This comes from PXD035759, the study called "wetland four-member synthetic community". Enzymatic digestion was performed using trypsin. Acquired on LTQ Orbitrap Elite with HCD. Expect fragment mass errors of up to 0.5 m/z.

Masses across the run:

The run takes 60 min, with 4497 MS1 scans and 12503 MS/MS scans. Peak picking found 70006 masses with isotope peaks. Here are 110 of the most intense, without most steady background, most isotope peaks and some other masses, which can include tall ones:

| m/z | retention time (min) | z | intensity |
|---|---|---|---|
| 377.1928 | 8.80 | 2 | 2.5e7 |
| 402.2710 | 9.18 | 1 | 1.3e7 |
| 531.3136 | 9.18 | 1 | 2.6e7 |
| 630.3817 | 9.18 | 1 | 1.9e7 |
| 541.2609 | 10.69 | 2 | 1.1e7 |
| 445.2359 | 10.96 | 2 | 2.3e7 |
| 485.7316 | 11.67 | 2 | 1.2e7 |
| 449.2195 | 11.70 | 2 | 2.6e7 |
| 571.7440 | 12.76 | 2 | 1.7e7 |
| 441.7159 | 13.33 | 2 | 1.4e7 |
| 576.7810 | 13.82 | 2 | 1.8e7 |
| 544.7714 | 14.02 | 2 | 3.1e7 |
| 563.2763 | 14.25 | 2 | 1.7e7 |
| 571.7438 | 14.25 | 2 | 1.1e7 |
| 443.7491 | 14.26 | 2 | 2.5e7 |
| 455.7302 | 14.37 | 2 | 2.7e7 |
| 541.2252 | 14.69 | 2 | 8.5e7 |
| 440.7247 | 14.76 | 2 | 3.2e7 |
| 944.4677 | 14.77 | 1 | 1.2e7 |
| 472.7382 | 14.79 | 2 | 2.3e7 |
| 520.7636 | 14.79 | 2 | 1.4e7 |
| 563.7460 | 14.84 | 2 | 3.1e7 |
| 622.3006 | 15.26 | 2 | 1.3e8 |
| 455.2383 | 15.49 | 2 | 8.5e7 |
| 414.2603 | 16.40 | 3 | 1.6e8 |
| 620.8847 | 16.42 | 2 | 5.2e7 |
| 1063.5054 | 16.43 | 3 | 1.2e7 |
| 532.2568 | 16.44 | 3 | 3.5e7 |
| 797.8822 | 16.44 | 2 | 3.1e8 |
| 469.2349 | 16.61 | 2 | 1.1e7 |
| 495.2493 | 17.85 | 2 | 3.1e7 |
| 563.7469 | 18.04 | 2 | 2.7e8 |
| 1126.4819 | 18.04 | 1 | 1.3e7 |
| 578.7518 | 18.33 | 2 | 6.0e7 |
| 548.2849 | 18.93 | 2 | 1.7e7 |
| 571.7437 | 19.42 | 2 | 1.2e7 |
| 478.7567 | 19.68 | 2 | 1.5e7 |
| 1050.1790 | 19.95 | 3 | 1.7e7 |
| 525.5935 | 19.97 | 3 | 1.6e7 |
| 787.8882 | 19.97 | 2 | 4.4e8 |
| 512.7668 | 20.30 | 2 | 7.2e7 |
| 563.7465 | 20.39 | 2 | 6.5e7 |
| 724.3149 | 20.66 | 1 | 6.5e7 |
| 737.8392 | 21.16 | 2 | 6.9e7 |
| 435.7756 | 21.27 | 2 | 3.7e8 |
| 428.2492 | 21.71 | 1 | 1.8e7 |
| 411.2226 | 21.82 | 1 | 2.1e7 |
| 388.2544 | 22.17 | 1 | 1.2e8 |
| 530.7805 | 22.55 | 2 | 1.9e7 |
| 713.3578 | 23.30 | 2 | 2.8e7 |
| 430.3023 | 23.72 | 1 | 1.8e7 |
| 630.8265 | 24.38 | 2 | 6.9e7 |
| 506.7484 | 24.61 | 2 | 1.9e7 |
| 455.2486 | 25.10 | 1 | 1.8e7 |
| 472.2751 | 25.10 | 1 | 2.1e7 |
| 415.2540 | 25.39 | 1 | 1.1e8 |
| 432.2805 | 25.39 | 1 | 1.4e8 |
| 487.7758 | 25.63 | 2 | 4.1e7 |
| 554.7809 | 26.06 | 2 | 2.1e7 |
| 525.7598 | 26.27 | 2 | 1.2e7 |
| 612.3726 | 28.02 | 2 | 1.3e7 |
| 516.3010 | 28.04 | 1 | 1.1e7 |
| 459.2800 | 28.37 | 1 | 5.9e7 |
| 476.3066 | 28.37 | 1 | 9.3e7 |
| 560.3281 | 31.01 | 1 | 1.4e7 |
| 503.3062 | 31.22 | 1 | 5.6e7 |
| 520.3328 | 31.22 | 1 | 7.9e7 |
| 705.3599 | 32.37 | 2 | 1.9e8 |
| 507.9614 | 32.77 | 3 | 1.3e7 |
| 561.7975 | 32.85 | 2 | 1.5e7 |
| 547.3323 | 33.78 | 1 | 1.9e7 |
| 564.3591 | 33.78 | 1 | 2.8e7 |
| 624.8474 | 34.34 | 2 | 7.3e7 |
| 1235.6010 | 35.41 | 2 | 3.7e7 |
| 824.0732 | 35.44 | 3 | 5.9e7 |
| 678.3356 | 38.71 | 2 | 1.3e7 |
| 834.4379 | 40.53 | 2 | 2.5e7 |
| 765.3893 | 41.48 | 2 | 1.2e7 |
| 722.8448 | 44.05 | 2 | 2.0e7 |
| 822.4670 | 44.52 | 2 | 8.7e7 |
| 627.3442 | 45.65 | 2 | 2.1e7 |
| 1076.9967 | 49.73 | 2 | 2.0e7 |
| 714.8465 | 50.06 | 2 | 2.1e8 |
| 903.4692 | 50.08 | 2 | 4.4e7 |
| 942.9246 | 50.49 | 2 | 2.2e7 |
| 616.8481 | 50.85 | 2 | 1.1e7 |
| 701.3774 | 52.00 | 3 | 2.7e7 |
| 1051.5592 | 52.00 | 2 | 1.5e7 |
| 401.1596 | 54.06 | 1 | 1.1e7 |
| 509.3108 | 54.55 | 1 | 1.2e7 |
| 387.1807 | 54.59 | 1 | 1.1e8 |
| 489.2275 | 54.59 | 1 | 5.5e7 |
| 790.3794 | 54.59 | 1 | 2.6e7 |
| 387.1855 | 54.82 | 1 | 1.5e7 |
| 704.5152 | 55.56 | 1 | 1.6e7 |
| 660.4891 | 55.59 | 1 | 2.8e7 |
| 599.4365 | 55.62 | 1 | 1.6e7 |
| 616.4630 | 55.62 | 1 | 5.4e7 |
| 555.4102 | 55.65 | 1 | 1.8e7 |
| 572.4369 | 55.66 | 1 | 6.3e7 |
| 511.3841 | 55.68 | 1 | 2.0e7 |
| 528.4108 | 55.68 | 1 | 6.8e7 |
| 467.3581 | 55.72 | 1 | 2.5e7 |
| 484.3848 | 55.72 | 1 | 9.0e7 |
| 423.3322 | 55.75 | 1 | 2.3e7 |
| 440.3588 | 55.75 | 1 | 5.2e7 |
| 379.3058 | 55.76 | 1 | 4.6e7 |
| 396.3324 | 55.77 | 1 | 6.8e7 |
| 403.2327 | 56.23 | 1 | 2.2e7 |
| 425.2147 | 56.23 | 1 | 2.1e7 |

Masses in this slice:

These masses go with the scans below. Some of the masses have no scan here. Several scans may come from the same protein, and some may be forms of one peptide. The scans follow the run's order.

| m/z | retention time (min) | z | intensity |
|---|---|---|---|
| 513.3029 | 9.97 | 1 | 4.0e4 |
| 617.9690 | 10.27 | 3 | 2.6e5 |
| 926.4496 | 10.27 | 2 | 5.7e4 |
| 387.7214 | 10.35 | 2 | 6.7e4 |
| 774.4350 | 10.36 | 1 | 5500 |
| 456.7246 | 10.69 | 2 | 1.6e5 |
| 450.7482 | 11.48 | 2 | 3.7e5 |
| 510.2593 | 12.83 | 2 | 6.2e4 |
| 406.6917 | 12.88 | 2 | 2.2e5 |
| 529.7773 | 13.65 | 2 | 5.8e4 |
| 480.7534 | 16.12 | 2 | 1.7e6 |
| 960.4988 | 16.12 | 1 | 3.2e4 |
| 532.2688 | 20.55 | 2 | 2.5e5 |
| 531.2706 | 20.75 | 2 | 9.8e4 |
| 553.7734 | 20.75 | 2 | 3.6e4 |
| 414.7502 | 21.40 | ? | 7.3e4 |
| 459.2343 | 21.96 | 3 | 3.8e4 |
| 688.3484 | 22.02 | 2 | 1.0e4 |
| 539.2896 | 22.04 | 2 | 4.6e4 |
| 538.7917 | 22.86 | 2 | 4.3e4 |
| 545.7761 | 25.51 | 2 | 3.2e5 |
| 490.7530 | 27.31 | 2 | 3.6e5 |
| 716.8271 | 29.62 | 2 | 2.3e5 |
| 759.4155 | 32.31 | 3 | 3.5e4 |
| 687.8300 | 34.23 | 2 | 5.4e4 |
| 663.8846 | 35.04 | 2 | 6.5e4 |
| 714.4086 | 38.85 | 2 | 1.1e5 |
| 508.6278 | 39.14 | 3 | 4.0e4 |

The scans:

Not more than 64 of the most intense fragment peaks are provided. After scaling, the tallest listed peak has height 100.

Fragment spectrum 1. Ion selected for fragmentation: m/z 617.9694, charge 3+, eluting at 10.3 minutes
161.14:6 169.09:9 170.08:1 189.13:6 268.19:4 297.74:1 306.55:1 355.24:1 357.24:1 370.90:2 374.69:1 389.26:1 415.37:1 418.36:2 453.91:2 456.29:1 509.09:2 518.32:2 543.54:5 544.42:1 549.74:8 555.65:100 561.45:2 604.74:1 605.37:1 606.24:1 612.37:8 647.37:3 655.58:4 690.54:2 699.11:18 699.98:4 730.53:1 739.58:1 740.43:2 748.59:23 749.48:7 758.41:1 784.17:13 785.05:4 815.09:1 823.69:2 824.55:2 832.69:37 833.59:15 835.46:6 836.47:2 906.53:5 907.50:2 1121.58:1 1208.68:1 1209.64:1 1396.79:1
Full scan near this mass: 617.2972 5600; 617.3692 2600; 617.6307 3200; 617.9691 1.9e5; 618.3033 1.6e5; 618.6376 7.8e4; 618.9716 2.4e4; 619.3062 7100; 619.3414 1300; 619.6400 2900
Suggested sequence: STPAVSTSSQASTEENKK (prob. 99%)
Source protein: Aminodeoxychorismate lyase (Ccel_2018, B8I3M1)
Matched peaks:
- 161.14: a2
- 189.13: b2
- 268.19: b3-H2O
- 555.65: y16³⁺
- 647.37: y5
- 655.58: y12²⁺
- 699.11: y13²⁺
- 748.59: y14²⁺
- 784.17: y15²⁺
- 832.69: y16²⁺
- 835.46: y7
- 836.47: y7 isotope
- 906.53: y8
- 907.50: y8 isotope
- 1121.58: y10

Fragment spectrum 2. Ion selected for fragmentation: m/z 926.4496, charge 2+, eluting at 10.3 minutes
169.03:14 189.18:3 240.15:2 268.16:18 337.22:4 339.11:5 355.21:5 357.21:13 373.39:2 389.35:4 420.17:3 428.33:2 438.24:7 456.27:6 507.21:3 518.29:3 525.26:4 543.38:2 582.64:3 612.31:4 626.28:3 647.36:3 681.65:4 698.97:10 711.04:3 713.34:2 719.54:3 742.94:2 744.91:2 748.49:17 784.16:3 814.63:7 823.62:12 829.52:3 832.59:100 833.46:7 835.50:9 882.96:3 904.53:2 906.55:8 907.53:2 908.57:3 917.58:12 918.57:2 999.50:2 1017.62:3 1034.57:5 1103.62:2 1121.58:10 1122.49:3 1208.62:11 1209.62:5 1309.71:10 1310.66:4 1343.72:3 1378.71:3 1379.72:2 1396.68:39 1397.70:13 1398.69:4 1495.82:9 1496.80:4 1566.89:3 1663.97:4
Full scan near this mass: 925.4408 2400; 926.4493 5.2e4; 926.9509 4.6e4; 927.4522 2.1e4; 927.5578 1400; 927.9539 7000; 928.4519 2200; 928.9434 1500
Same neutral mass as scan 1, in a different charge state and at about the same time. Shared peaks include that scan's b2, y5, y7, y8, y10, y13²⁺, y15²⁺ and y16²⁺.
Suggested sequence: STPAVSTSSQASTEENKK (prob. 99%)
Source protein: Aminodeoxychorismate lyase (Ccel_2018, B8I3M1)
Matched peaks:
- 189.18: b2
- 268.16: b3-H2O
- 339.11: b4-H2O
- 357.21: b4
- 389.35: y3
- 428.33: a5
- 438.24: b5-H2O
- 456.27: b5
- 518.29: y4
- 525.26: b6-H2O
- 543.38: b6
- 626.28: b7-H2O
- 647.36: y5
- 698.97: y13²⁺
- 713.34: b8-H2O
- 748.49: y6
- 784.16: y15²⁺
- 823.62: y16-H2O²⁺
- 832.59: y16²⁺
- 835.50: y7
- 882.96: y17²⁺
- 906.55: y8
- 907.53: y8 isotope
- 917.58: p-H2O²⁺
- 999.50: b11-H2O
- 1034.57: y9
- 1103.62: y10-H2O
- 1121.58: y10
- 1122.49: y10 isotope
- 1208.62: y11
- 1209.62: y11 isotope
- 1309.71: y12
- 1310.66: y12 isotope
- 1378.71: y13-H2O
- 1396.68: y13
- 1397.70: y13 isotope
- 1495.82: y14
- 1496.80: y14 isotope
- 1566.89: y15
- 1663.97: y16

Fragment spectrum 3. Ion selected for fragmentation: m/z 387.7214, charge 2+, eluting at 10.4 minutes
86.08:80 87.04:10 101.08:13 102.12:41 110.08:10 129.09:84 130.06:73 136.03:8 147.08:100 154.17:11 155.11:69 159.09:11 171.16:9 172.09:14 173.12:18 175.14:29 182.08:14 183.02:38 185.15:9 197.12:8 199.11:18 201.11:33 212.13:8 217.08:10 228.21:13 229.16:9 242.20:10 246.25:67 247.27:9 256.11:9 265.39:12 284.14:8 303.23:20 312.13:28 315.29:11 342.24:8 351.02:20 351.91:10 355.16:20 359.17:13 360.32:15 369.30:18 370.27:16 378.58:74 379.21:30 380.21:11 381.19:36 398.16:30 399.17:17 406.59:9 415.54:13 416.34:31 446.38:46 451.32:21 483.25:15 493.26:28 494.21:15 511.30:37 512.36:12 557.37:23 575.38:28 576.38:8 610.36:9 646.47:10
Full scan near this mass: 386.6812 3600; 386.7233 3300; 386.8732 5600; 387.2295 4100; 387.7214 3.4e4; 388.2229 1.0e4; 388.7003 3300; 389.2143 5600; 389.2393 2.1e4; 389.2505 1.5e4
Suggested sequence: QAESIVK (prob. 99%)
Source protein: Flagellar M-ring protein FliF (Ccel_2051, B8I3Q4)
Matched peaks:
- 86.08: imm(L/I)
- 101.08: a1
- 129.09: y1-H2O
- 147.08: y1
- 172.09: a2
- 182.08: b2-H2O
- 228.21: y2-H2O
- 246.25: y2
- 312.13: b3-NH3
- 378.58: p-H2O²⁺
- 416.34: b4
- 446.38: y4
- 511.30: b5-H2O
- 512.36: b5-H2O isotope
- 557.37: y5-H2O
- 575.38: y5
- 576.38: y5 isotope
- 610.36: b6-H2O
- 646.47: y6

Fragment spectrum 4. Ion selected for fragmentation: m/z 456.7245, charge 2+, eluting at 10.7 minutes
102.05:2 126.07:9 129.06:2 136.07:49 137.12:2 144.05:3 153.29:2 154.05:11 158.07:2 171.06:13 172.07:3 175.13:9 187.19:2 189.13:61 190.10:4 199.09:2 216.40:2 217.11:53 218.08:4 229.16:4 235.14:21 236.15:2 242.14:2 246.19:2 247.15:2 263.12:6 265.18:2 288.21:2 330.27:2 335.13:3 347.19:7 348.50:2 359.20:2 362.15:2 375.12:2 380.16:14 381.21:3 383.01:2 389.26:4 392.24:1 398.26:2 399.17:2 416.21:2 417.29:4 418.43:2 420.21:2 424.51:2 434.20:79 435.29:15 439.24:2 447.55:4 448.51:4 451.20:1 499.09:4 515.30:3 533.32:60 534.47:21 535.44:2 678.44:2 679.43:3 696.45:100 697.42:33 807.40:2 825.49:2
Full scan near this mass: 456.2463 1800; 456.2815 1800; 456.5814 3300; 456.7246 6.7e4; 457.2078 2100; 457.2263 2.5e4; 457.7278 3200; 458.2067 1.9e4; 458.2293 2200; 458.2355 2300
Suggested sequence: SEYVSTAR (prob. 99%)
Source protein: Putative anti-sigma regulatory factor, serine/threonine protein kinase (Ccel_0399, B8I5W7)
Matched peaks:
- 136.07: imm(Y)
- 175.13: y1
- 189.13: a2
- 199.09: b2-H2O
- 217.11: b2
- 229.16: y2-NH3
- 246.19: y2
- 330.27: y3-NH3
- 347.19: y3
- 362.15: b3-H2O
- 380.16: b3
- 381.21: b3 isotope
- 416.21: y4-H2O
- 417.29: y4-NH3
- 434.20: y4
- 435.29: y4 isotope
- 515.30: y5-H2O
- 533.32: y5
- 534.47: y5 isotope
- 678.44: y6-H2O
- 679.43: y6-NH3
- 696.45: y6
- 697.42: y6 isotope

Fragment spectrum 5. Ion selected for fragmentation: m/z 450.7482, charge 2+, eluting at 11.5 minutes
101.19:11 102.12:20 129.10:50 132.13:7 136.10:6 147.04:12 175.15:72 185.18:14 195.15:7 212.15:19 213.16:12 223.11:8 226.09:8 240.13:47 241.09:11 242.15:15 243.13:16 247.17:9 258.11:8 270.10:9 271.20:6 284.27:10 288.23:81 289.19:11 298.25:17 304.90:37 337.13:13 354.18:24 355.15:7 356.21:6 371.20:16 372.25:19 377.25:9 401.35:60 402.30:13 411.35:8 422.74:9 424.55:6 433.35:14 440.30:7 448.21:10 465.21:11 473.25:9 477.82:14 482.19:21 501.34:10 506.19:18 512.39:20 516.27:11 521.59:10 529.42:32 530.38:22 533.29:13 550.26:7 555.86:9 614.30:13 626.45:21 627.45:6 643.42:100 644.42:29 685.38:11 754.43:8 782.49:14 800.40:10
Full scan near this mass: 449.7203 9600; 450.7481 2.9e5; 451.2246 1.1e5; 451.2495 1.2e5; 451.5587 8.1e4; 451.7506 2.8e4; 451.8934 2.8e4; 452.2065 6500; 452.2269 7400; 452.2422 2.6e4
Suggested sequence: QIEGAINR (prob. 90%)
Source protein: histidine kinase (Mhun_2876, Q2FTI3, Methanospirillum hungatei)
Matched peaks:
- 101.19: a1
- 175.15: y1
- 242.15: b2
- 354.18: b3-NH3
- 355.15: b3-NH3 isotope
- 371.20: b3
- 473.25: y4
- 482.19: b5-NH3
- 754.43: y7-H2O

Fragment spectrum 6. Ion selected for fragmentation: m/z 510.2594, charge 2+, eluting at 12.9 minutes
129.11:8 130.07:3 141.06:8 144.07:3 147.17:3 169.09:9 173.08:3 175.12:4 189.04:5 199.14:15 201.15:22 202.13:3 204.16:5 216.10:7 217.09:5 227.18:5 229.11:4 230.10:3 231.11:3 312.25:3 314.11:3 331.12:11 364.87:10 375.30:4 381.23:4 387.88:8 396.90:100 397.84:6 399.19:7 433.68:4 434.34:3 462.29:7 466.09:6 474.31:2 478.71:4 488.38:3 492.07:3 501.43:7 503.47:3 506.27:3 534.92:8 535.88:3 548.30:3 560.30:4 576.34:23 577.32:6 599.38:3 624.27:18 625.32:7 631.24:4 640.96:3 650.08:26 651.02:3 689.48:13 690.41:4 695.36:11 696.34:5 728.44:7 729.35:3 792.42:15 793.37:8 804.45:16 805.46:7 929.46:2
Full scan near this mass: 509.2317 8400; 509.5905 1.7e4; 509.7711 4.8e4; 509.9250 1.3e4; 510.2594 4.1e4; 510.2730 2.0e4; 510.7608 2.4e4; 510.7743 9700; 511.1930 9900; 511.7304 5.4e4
Suggested sequence: TNDINSSIR (prob. 99%)
Source protein: UvrABC system protein A (Ccel_3265, B8I0Z8)
Matched peaks:
- 175.12: y1
- 199.14: b2-NH3
- 216.10: b2
- 314.11: b3-NH3
- 331.12: b3
- 375.30: y3
- 462.29: y4
- 576.34: y5
- 577.32: y5 isotope
- 689.48: y6
- 690.41: y6 isotope
- 804.45: y7
- 805.46: y7 isotope

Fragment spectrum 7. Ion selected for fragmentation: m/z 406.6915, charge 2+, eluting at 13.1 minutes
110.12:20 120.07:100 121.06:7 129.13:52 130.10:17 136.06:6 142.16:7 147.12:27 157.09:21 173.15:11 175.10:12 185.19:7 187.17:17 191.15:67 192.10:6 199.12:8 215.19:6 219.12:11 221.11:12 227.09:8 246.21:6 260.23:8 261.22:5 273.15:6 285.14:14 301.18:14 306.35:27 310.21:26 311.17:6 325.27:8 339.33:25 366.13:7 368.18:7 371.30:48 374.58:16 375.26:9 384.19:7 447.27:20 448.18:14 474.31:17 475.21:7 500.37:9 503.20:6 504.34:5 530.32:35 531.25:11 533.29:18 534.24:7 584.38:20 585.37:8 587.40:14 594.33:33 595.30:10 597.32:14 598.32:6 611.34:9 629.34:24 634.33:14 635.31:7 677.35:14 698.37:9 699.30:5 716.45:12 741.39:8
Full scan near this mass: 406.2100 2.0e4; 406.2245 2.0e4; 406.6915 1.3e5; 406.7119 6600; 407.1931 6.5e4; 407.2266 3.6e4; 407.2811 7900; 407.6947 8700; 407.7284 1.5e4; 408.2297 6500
Suggested sequence: unknown

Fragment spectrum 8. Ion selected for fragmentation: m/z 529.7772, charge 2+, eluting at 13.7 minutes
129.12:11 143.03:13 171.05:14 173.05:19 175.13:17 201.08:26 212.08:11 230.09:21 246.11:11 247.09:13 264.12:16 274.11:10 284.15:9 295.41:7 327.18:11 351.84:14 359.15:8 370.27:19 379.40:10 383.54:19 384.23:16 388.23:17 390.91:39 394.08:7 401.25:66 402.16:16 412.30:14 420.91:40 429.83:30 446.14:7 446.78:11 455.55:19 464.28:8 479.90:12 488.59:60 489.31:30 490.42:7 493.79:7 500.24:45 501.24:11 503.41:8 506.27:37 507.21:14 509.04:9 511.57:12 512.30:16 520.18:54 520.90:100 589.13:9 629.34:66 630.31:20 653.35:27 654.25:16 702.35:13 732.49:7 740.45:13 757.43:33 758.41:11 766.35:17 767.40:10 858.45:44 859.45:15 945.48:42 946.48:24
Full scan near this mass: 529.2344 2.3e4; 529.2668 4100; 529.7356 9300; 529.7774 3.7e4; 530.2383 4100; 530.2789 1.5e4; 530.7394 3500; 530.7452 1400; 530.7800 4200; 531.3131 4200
Suggested sequence: ISTQEVPER (prob. 99%)
Source protein: Peptidase S1 and S6 chymotrypsin/Hap (Ccel_2990, B8I8V2)
Matched peaks:
- 173.05: a2
- 175.13: y1
- 201.08: b2
- 274.11: a3
- 284.15: b3-H2O
- 379.40: y6²⁺
- 384.23: y3-NH3
- 401.25: y3
- 402.16: y3 isotope
- 412.30: b4-H2O
- 429.83: y7²⁺
- 464.28: y8-H2O²⁺
- 500.24: y4
- 501.24: y4 isotope
- 520.90: p-H2O²⁺
- 629.34: y5
- 630.31: y5 isotope
- 757.43: y6
- 758.41: y6 isotope
- 858.45: y7
- 859.45: y7 isotope
- 945.48: y8
- 946.48: y8 isotope

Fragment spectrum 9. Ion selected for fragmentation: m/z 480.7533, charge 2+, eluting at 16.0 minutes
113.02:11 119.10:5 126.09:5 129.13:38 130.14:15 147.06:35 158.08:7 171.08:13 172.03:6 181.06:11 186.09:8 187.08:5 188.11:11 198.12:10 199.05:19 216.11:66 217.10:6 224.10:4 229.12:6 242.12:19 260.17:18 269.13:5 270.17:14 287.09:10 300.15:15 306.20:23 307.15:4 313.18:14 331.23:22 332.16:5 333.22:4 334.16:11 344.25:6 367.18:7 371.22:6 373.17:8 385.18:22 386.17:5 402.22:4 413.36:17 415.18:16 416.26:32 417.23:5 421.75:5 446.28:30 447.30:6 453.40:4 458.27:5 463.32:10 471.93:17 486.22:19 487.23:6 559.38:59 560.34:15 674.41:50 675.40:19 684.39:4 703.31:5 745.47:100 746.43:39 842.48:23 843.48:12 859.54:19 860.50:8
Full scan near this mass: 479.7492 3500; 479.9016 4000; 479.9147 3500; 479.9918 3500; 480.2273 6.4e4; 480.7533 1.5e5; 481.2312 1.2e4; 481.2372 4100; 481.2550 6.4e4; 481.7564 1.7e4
Suggested sequence: TNADIDAIK (prob. 99%)
Source protein: Peptidase S1 and S6 chymotrypsin/Hap (Ccel_2990, B8I8V2)
Matched peaks:
- 129.13: y1-H2O
- 147.06: y1
- 188.11: a2
- 198.12: b2-H2O
- 199.05: b2-NH3
- 216.11: b2
- 242.12: y2-H2O
- 260.17: y2
- 269.13: b3-H2O
- 270.17: b3-NH3
- 287.09: b3
- 313.18: y3-H2O
- 331.23: y3
- 385.18: b4-NH3
- 386.17: b4-NH3 isotope
- 402.22: b4
- 446.28: y4
- 447.30: y4 isotope
- 471.93: p-H2O²⁺
- 559.38: y5
- 560.34: y5 isotope
- 674.41: y6
- 675.40: y6 isotope
- 684.39: b7-NH3
- 745.47: y7
- 746.43: y7 isotope
- 842.48: y8-NH3
- 843.48: y8-NH3 isotope
- 859.54: y8
- 860.50: y8 isotope

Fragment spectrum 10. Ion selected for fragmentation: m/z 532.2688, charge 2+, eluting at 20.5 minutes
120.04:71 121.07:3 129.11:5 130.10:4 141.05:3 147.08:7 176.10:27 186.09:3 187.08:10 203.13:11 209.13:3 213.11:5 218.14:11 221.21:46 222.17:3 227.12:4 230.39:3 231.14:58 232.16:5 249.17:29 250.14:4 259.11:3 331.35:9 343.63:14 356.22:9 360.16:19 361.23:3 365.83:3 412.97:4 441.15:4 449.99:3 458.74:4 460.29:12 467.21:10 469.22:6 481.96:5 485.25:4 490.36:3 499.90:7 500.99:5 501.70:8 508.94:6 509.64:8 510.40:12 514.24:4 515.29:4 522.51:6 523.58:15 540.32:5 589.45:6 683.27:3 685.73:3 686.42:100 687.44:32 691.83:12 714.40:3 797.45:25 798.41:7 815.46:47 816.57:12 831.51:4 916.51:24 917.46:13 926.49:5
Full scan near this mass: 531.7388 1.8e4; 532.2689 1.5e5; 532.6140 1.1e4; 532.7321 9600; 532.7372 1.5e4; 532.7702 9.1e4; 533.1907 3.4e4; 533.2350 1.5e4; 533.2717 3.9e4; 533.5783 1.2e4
Suggested sequence: FTEPEEIAK (prob. 99%)
Source protein: Short-chain dehydrogenase/reductase SDR (Ccel_0872, B8I8L1)
Matched peaks:
- 129.11: y1-H2O
- 147.08: y1
- 218.14: y2
- 221.21: a2
- 231.14: b2-H2O or y4²⁺
- 249.17: b2
- 331.35: y3
- 343.63: y6²⁺
- 360.16: b3-H2O
- 361.23: b3-H2O isotope
- 458.74: y8²⁺
- 460.29: y4
- 523.58: p-H2O²⁺
- 589.45: y5
- 686.42: y6
- 687.44: y6 isotope
- 797.45: y7-H2O
- 815.46: y7
- 816.57: y7 isotope
- 916.51: y8

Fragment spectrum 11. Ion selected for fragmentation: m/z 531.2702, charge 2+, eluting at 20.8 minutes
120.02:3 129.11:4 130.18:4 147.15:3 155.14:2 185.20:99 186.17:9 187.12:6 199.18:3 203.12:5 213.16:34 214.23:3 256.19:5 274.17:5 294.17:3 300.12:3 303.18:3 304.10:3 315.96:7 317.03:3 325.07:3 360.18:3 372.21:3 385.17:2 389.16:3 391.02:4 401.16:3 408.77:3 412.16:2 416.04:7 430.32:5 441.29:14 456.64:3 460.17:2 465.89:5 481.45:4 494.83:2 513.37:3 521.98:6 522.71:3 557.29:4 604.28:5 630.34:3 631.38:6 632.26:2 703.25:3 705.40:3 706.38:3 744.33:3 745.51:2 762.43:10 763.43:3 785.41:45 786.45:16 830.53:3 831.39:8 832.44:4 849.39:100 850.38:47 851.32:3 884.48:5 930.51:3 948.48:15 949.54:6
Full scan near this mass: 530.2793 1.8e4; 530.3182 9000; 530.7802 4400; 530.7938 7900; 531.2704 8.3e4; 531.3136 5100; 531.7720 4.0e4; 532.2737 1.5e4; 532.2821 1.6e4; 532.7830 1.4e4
Suggested sequence: IVSGTYM[Oxidation]FK (prob. 99%)
Source protein: Aminodeoxychorismate lyase (Ccel_2018, B8I3M1)
Matched peaks:
- 120.02: imm(F)
- 129.11: y1-H2O
- 147.15: y1
- 185.20: a2
- 213.16: b2
- 294.17: y2
- 300.12: b3
- 430.32: a5
- 441.29: y3
- 604.28: y4
- 705.40: y5
- 744.33: y6-H2O
- 762.43: y6
- 763.43: y6 isotope
- 831.39: y7-H2O
- 849.39: y7
- 850.38: y7 isotope
- 930.51: y8-H2O
- 948.48: y8
- 949.54: y8 isotope

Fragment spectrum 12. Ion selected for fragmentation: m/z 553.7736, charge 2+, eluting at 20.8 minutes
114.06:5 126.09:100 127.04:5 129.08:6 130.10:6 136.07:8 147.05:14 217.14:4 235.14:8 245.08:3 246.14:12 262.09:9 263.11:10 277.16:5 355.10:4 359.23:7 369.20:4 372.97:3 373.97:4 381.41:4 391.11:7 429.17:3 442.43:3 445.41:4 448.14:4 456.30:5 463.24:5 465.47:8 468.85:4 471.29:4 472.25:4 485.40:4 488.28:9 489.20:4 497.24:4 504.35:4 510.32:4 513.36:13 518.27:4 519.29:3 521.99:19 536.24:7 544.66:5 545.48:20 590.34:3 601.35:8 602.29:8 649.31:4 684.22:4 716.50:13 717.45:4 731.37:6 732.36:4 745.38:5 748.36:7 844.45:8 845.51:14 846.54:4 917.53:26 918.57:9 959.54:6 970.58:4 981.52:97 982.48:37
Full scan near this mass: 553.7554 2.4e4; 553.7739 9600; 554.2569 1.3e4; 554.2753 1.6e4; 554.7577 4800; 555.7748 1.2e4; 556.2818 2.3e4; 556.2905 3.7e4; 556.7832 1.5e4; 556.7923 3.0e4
Suggested sequence: M[Oxidation]NEDIEIVK (prob. 99%)
Source protein: UvrABC system protein A (Ccel_3265, B8I0Z8)
Matched peaks:
- 129.08: y1-H2O
- 130.10: y1-NH3
- 147.05: y1
- 245.08: b2-NH3
- 246.14: y2
- 262.09: b2
- 359.23: y3
- 391.11: b3
- 488.28: y4
- 601.35: y5
- 716.50: y6
- 717.45: y6 isotope
- 748.36: b6
- 845.51: y7
- 846.54: y7 isotope
- 959.54: y8

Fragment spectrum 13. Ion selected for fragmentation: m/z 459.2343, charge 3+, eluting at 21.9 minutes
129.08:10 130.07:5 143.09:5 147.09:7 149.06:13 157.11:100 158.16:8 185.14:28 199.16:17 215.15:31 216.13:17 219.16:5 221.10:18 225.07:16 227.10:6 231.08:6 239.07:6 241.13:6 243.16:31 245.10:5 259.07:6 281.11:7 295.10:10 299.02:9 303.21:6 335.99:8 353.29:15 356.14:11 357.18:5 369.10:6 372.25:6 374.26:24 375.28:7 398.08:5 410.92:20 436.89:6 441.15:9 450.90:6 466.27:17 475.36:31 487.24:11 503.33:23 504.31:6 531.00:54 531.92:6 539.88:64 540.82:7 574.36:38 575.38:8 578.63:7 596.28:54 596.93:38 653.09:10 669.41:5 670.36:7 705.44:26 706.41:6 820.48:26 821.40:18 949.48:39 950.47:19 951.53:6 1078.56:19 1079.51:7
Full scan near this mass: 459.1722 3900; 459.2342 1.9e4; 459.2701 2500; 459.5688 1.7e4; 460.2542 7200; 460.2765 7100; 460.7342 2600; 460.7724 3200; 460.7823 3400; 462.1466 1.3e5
Suggested sequence: ALIEEDMAEARK (prob. 99%)
Source protein: DSBA-like thioredoxin domain protein (DVU_0034, Q72G27, Nitratidesulfovibrio vulgaris)
Matched peaks:
- 129.08: y1-H2O
- 147.09: y1
- 157.11: a2
- 185.14: b2
- 303.21: y2
- 353.29: y6²⁺
- 374.26: y3
- 375.28: y3 isotope
- 410.92: y7²⁺
- 466.27: y8-H2O²⁺
- 475.36: y8²⁺
- 503.33: y4
- 504.31: y4 isotope
- 531.00: y9-H2O²⁺
- 539.88: y9²⁺
- 574.36: y5
- 575.38: y5 isotope
- 596.28: y10²⁺
- 653.09: y11²⁺
- 705.44: y6
- 706.41: y6 isotope
- 820.48: y7
- 821.40: y7 isotope
- 949.48: y8
- 950.47: y8 isotope
- 1078.56: y9
- 1079.51: y9 isotope

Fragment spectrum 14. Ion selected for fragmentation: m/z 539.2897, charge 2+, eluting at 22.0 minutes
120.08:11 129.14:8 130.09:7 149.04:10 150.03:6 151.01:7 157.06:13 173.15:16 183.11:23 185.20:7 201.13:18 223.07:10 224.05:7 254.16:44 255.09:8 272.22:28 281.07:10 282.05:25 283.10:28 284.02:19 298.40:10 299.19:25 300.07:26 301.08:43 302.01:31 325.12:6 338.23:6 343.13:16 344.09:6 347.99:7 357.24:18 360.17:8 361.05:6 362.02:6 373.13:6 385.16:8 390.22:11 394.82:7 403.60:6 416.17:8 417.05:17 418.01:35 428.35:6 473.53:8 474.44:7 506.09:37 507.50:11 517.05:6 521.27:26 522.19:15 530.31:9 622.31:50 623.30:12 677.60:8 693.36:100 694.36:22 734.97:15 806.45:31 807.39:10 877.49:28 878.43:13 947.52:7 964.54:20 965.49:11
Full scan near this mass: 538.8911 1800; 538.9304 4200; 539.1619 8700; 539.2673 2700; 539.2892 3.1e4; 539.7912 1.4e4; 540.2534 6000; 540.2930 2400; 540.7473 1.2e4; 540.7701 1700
Suggested sequence: LSAIATMTNR (prob. 99%)
Source protein: Probable nicotinate-nucleotide pyrophosphorylase [carboxylating] (Ccel_3478, B8I2A3)
Matched peaks:
- 157.06: y1-H2O
- 173.15: a2
- 183.11: b2-H2O
- 201.13: b2
- 254.16: b3-H2O
- 272.22: b3
- 338.23: y6-H2O²⁺
- 357.24: a4
- 373.13: y3-NH3
- 385.16: b4
- 390.22: y3
- 394.82: y7-H2O²⁺
- 428.35: a5
- 521.27: y4
- 530.31: p-H2O²⁺
- 622.31: y5
- 623.30: y5 isotope
- 693.36: y6
- 694.36: y6 isotope
- 806.45: y7
- 807.39: y7 isotope
- 877.49: y8
- 878.43: y8 isotope
- 947.52: y9-NH3
- 964.54: y9
- 965.49: y9 isotope

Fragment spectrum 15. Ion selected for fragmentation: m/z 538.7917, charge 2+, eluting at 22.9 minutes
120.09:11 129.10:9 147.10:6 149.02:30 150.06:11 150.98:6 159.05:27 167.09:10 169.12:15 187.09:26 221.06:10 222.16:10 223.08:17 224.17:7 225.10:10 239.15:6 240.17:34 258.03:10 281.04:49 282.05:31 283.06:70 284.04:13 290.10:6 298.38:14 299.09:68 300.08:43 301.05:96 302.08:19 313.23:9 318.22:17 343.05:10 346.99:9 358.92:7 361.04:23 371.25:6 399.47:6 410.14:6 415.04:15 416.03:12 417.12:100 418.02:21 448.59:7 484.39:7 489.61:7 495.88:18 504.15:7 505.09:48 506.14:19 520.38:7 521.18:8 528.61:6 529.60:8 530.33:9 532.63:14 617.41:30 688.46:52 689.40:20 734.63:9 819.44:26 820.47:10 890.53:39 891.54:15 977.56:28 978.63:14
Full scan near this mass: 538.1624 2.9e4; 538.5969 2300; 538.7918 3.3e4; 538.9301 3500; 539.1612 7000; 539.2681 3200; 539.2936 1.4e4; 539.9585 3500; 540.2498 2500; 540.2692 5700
Suggested sequence: VSAMASIVGNK (prob. 99%)
Source protein: TATA-box binding protein (Ccel_0279, B8I586)
Matched peaks:
- 129.10: y1-H2O
- 147.10: y1
- 169.12: b2-H2O
- 187.09: b2
- 240.17: b3-H2O
- 318.22: y3
- 371.25: b4-H2O
- 410.14: y8²⁺
- 417.12: y4
- 418.02: y4 isotope
- 530.33: y5
- 617.41: y6
- 688.46: y7
- 689.40: y7 isotope
- 819.44: y8
- 820.47: y8 isotope
- 890.53: y9
- 891.54: y9 isotope
- 977.56: y10
- 978.63: y10 isotope

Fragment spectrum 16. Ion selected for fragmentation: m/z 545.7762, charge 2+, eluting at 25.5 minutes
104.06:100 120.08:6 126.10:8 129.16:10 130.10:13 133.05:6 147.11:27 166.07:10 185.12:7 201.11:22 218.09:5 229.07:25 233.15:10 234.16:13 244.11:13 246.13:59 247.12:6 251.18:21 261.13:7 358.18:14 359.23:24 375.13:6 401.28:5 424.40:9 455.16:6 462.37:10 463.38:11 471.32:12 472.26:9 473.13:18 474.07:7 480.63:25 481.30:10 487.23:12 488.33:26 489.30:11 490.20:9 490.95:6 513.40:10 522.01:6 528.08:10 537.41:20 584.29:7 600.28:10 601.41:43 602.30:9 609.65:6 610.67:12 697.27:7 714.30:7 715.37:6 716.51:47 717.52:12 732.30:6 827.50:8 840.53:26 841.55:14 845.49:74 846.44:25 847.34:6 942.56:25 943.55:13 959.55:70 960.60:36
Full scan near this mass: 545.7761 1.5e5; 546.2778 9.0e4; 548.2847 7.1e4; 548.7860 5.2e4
Against scan 12, the neutral mass is about 15.99 Da lighter. Shared peaks include scan 12's y1, y3, y4, y5, y6, y7 and y8. Shifted by that mass: that scan's b3 to 375.13, b6 to 732.30.
Suggested sequence: MNEDIEIVK (prob. 99%)
Source protein: UvrABC system protein A (Ccel_3265, B8I0Z8)
Matched peaks:
- 129.16: y1-H2O
- 130.10: y1-NH3
- 147.11: y1
- 218.09: a2
- 229.07: b2-NH3
- 246.13: b2 or y2
- 358.18: b3-NH3
- 359.23: y3
- 375.13: b3
- 471.32: y4-NH3 or y8-H2O²⁺
- 473.13: b4-NH3
- 474.07: b4-NH3 isotope
- 488.33: y4
- 489.30: y4 isotope
- 584.29: y5-NH3
- 601.41: y5
- 602.30: y5 isotope
- 714.30: b6-H2O
- 716.51: y6
- 717.52: y6 isotope
- 732.30: b6
- 845.49: y7
- 846.44: y7 isotope
- 959.55: y8
- 960.60: y8 isotope

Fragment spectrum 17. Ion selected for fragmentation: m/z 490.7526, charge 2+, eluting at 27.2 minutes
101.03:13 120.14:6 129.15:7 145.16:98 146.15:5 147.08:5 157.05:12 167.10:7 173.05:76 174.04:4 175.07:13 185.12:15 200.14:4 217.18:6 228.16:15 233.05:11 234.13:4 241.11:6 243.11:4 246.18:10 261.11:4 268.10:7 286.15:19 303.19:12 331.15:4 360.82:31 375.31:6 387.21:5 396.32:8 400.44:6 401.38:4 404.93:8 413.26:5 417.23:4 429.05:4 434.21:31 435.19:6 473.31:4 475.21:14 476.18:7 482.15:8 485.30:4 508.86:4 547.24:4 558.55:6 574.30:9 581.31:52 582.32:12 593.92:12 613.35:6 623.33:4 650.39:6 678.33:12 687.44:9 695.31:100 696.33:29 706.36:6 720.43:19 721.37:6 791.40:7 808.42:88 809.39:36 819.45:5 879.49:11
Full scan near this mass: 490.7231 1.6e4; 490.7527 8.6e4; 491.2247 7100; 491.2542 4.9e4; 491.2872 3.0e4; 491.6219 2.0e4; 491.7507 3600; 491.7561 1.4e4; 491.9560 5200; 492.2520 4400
Suggested sequence: TALNFMQR (prob. 99%)
Source protein: Probable nicotinate-nucleotide pyrophosphorylase [carboxylating] (Ccel_3478, B8I2A3)
Matched peaks:
- 120.14: imm(F)
- 145.16: a2
- 157.05: y1-H2O
- 173.05: b2
- 175.07: y1
- 268.10: b3-H2O
- 286.15: b3
- 303.19: y2
- 417.23: y3-NH3
- 434.21: y3
- 435.19: y3 isotope
- 547.24: b5
- 581.31: y4
- 582.32: y4 isotope
- 678.33: b6
- 695.31: y5
- 696.33: y5 isotope
- 791.40: y6-NH3
- 808.42: y6
- 809.39: y6 isotope
- 879.49: y7

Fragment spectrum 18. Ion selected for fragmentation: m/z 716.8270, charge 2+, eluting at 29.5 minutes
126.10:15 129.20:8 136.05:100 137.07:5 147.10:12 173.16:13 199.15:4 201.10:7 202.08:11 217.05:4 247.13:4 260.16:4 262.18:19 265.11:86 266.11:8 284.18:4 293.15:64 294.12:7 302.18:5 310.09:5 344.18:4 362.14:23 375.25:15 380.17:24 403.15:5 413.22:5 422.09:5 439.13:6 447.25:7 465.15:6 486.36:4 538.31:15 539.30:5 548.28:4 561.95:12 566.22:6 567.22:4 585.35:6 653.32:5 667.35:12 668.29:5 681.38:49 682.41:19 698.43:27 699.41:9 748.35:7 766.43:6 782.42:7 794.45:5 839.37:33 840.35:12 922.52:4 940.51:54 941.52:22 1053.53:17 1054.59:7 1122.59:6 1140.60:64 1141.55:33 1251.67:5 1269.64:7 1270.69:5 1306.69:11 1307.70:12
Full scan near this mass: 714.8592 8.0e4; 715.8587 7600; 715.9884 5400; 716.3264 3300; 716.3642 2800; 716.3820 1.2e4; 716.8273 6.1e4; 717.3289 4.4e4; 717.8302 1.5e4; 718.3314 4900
Suggested sequence: YESLTGDEYLDK (prob. 99%)
Source protein: UvrABC system protein A (Ccel_3265, B8I0Z8)
Matched peaks:
- 129.20: y1-H2O
- 147.10: y1
- 262.18: y2
- 265.11: a2
- 293.15: b2
- 362.14: b3-H2O
- 375.25: y3
- 380.17: b3
- 538.31: y4
- 539.30: y4 isotope
- 561.95: y10-H2O²⁺
- 566.22: a5
- 667.35: y5
- 668.29: y5 isotope
- 748.35: b7-H2O
- 766.43: b7
- 782.42: y6
- 839.37: y7
- 840.35: y7 isotope
- 922.52: y8-H2O
- 940.51: y8
- 941.52: y8 isotope
- 1053.53: y9
- 1054.59: y9 isotope
- 1122.59: y10-H2O
- 1140.60: y10
- 1141.55: y10 isotope
- 1251.67: y11-H2O
- 1269.64: y11
- 1270.69: y11 isotope

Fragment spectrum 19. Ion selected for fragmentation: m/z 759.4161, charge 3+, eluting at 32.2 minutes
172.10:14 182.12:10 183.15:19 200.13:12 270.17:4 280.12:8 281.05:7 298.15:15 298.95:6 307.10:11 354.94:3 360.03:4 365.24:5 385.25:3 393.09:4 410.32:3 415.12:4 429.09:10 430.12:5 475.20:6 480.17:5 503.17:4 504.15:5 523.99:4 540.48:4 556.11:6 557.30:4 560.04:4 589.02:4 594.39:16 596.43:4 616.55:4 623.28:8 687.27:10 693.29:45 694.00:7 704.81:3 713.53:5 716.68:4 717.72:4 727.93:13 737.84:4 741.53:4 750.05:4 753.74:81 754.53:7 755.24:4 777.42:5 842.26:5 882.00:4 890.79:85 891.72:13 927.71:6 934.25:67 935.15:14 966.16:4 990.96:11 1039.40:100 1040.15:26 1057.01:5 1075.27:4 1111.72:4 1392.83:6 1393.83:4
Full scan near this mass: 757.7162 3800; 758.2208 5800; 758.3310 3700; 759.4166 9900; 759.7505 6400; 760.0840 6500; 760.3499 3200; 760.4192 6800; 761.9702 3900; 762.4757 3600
Suggested sequence: QAPISPEVASRVNPQLNSQLK (prob. 99%)
Source protein: Toxin YqcG C-terminal domain-containing protein (Ccel_1492, B8I219)
Matched peaks:
- 172.10: a2
- 182.12: b2-H2O
- 183.15: b2-NH3
- 200.13: b2
- 280.12: b3-NH3
- 298.15: b6²⁺
- 410.32: b4
- 475.20: y4
- 594.39: b6
- 687.27: y19-H2O³⁺
- 693.29: y19³⁺
- 727.93: y13²⁺
- 753.74: p-H2O³⁺
- 777.42: y14²⁺
- 842.26: y15²⁺
- 890.79: y16²⁺
- 927.71: y8
- 934.25: y17²⁺
- 990.96: y18²⁺
- 1039.40: y19²⁺

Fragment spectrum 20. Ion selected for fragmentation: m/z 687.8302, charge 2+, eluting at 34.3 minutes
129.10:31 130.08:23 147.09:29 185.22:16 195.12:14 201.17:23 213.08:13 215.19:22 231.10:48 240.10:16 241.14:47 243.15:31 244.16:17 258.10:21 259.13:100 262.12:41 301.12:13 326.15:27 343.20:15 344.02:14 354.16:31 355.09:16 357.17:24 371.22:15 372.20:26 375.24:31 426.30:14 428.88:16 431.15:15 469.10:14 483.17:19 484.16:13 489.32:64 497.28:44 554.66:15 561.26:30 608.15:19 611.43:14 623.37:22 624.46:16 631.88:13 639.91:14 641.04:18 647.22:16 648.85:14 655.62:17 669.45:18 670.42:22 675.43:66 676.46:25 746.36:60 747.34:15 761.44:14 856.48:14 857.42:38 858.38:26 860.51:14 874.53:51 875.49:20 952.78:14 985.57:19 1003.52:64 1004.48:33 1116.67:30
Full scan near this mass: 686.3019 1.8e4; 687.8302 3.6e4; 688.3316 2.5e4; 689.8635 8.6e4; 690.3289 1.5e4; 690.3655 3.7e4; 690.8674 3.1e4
Suggested sequence: EEIEQAWNLDK (prob. 99%)
Source protein: Glycerol kinase (glpK, B8I6T1)
Matched peaks:
- 129.10: y1-H2O
- 147.09: y1
- 231.10: a2
- 241.14: b2-H2O
- 259.13: b2
- 262.12: y2
- 354.16: b3-H2O
- 357.17: y3-H2O
- 372.20: b3
- 375.24: y3
- 483.17: b4-H2O
- 489.32: y4
- 611.43: b5-H2O
- 623.37: y10²⁺
- 675.43: y5
- 676.46: y5 isotope
- 746.36: y6
- 747.34: y6 isotope
- 856.48: y7-H2O
- 874.53: y7
- 875.49: y7 isotope
- 985.57: y8-H2O
- 1003.52: y8
- 1004.48: y8 isotope
- 1116.67: y9

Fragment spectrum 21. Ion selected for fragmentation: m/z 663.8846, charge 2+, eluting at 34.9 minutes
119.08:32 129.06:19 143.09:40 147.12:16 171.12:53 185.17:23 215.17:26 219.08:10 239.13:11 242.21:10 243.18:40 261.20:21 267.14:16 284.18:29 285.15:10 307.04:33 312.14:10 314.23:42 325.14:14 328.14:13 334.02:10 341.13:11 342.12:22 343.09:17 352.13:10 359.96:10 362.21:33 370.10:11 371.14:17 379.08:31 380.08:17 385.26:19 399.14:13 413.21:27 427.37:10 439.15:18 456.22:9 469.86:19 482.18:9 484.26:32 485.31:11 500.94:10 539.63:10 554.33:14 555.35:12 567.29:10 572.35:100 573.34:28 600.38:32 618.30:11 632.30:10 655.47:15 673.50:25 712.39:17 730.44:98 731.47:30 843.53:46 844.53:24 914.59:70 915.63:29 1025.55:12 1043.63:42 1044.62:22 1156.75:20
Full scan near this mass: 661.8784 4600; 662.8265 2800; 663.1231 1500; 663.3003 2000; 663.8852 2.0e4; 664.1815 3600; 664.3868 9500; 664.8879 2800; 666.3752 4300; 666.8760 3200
Suggested sequence: none found

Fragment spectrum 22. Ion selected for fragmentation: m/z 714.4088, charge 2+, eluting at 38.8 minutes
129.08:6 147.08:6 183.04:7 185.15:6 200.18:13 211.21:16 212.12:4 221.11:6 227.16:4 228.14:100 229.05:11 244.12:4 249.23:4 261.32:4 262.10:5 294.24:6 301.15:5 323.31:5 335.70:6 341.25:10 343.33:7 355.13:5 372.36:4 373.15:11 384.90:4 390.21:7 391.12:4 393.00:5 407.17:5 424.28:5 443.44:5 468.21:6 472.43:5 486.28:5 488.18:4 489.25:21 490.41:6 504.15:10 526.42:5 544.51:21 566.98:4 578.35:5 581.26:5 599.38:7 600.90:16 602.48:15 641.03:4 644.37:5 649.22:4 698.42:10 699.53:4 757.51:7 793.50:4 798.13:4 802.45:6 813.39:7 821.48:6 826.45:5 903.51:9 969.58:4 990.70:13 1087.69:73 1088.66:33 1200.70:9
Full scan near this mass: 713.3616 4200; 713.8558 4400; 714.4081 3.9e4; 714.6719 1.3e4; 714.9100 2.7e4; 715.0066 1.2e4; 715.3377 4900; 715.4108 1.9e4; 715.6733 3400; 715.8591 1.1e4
Suggested sequence: LNLPSTSIIVQDK (prob. 99%)
Source protein: Peptide chain release factor 3 (prfC, B8I1W2)
Matched peaks:
- 129.08: y1-H2O
- 147.08: y1
- 200.18: a2
- 211.21: b2-NH3
- 228.14: b2
- 244.12: y2-H2O
- 262.10: y2
- 323.31: b3-H2O
- 341.25: b3
- 373.15: y3-NH3
- 390.21: y3
- 489.25: y4
- 490.41: y4 isotope
- 544.51: y10²⁺
- 600.90: y11²⁺
- 602.48: y5
- 698.42: y6-NH3
- 699.53: y6-NH3 isotope
- 802.45: y7
- 826.45: b8
- 903.51: y8
- 990.70: y9
- 1087.69: y10
- 1088.66: y10 isotope
- 1200.70: y11

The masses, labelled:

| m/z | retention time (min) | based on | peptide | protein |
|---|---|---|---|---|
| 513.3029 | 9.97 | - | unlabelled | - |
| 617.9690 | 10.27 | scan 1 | STPAVSTSSQASTEENKK | Aminodeoxychorismate lyase (B8I3M1) |
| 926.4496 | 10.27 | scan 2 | STPAVSTSSQASTEENKK | Aminodeoxychorismate lyase (B8I3M1) |
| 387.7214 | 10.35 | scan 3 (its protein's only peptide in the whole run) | QAESIVK | Flagellar M-ring protein FliF (B8I3Q4) (rests on one peptide) |
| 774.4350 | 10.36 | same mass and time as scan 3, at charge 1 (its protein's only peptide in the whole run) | QAESIVK | Flagellar M-ring protein FliF (B8I3Q4) (rests on one peptide) |
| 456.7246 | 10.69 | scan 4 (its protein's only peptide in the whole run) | SEYVSTAR | Putative anti-sigma regulatory factor, serine/threonine protein kinase (B8I5W7) (rests on one peptide) |
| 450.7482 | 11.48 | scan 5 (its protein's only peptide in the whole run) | QIEGAINR | histidine kinase (Q2FTI3) (rests on one peptide) |
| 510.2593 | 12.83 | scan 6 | TNDINSSIR | UvrABC system protein A (B8I0Z8) |
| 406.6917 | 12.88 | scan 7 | unlabelled | - |
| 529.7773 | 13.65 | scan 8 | ISTQEVPER | Peptidase S1 and S6 chymotrypsin/Hap (B8I8V2) |
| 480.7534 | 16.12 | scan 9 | TNADIDAIK | Peptidase S1 and S6 chymotrypsin/Hap (B8I8V2) |
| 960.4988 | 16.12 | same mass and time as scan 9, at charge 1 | TNADIDAIK | Peptidase S1 and S6 chymotrypsin/Hap (B8I8V2) |
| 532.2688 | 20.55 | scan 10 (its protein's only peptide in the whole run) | FTEPEEIAK | Short-chain dehydrogenase/reductase SDR (B8I8L1) (rests on one peptide) |
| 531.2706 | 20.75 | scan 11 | IVSGTYM[Oxidation]FK | Aminodeoxychorismate lyase (B8I3M1) |
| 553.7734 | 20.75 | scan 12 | M[Oxidation]NEDIEIVK | UvrABC system protein A (B8I0Z8) |
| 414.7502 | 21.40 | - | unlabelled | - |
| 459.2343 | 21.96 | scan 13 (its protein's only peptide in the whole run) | ALIEEDMAEARK | DSBA-like thioredoxin domain protein (Q72G27) (rests on one peptide) |
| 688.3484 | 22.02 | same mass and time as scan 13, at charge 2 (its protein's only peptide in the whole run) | ALIEEDMAEARK | DSBA-like thioredoxin domain protein (Q72G27) (rests on one peptide) |
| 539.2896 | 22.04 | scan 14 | LSAIATMTNR | Probable nicotinate-nucleotide pyrophosphorylase [carboxylating] (B8I2A3) |
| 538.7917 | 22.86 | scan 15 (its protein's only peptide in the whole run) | VSAMASIVGNK | TATA-box binding protein (B8I586) (rests on one peptide) |
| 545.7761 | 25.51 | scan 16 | MNEDIEIVK | UvrABC system protein A (B8I0Z8) |
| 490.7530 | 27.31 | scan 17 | TALNFMQR | Probable nicotinate-nucleotide pyrophosphorylase [carboxylating] (B8I2A3) |
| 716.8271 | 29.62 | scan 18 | YESLTGDEYLDK | UvrABC system protein A (B8I0Z8) |
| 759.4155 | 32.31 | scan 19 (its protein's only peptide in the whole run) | QAPISPEVASRVNPQLNSQLK | Toxin YqcG C-terminal domain-containing protein (B8I219) (rests on one peptide) |
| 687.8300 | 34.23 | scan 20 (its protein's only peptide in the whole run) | EEIEQAWNLDK | glpK (rests on one peptide) |
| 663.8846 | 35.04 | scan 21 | unlabelled | - |
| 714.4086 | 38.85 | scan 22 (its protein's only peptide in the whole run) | LNLPSTSIIVQDK | prfC (rests on one peptide) |
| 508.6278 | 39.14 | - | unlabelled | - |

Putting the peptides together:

- Scans 1, 2 and 11: 2 peptides of Aminodeoxychorismate lyase (Ccel_2018, B8I3M1). These scans cover residues 75-92 and 152-160 of its 176 residues.
- Scans 6, 12, 16 and 18: 3 peptides of UvrABC system protein A (Ccel_3265, B8I0Z8). These scans cover residues 1-9, 189-197 and 712-723 of its 993 residues.
- Scans 8 and 9: 2 peptides of Peptidase S1 and S6 chymotrypsin/Hap (Ccel_2990, B8I8V2). These scans cover residues 338-346 and 389-397 of its 428 residues.
- Scans 14 and 17: 2 peptides of Probable nicotinate-nucleotide pyrophosphorylase [carboxylating] (Ccel_3478, B8I2A3). These scans cover residues 100-117 of its 278 residues.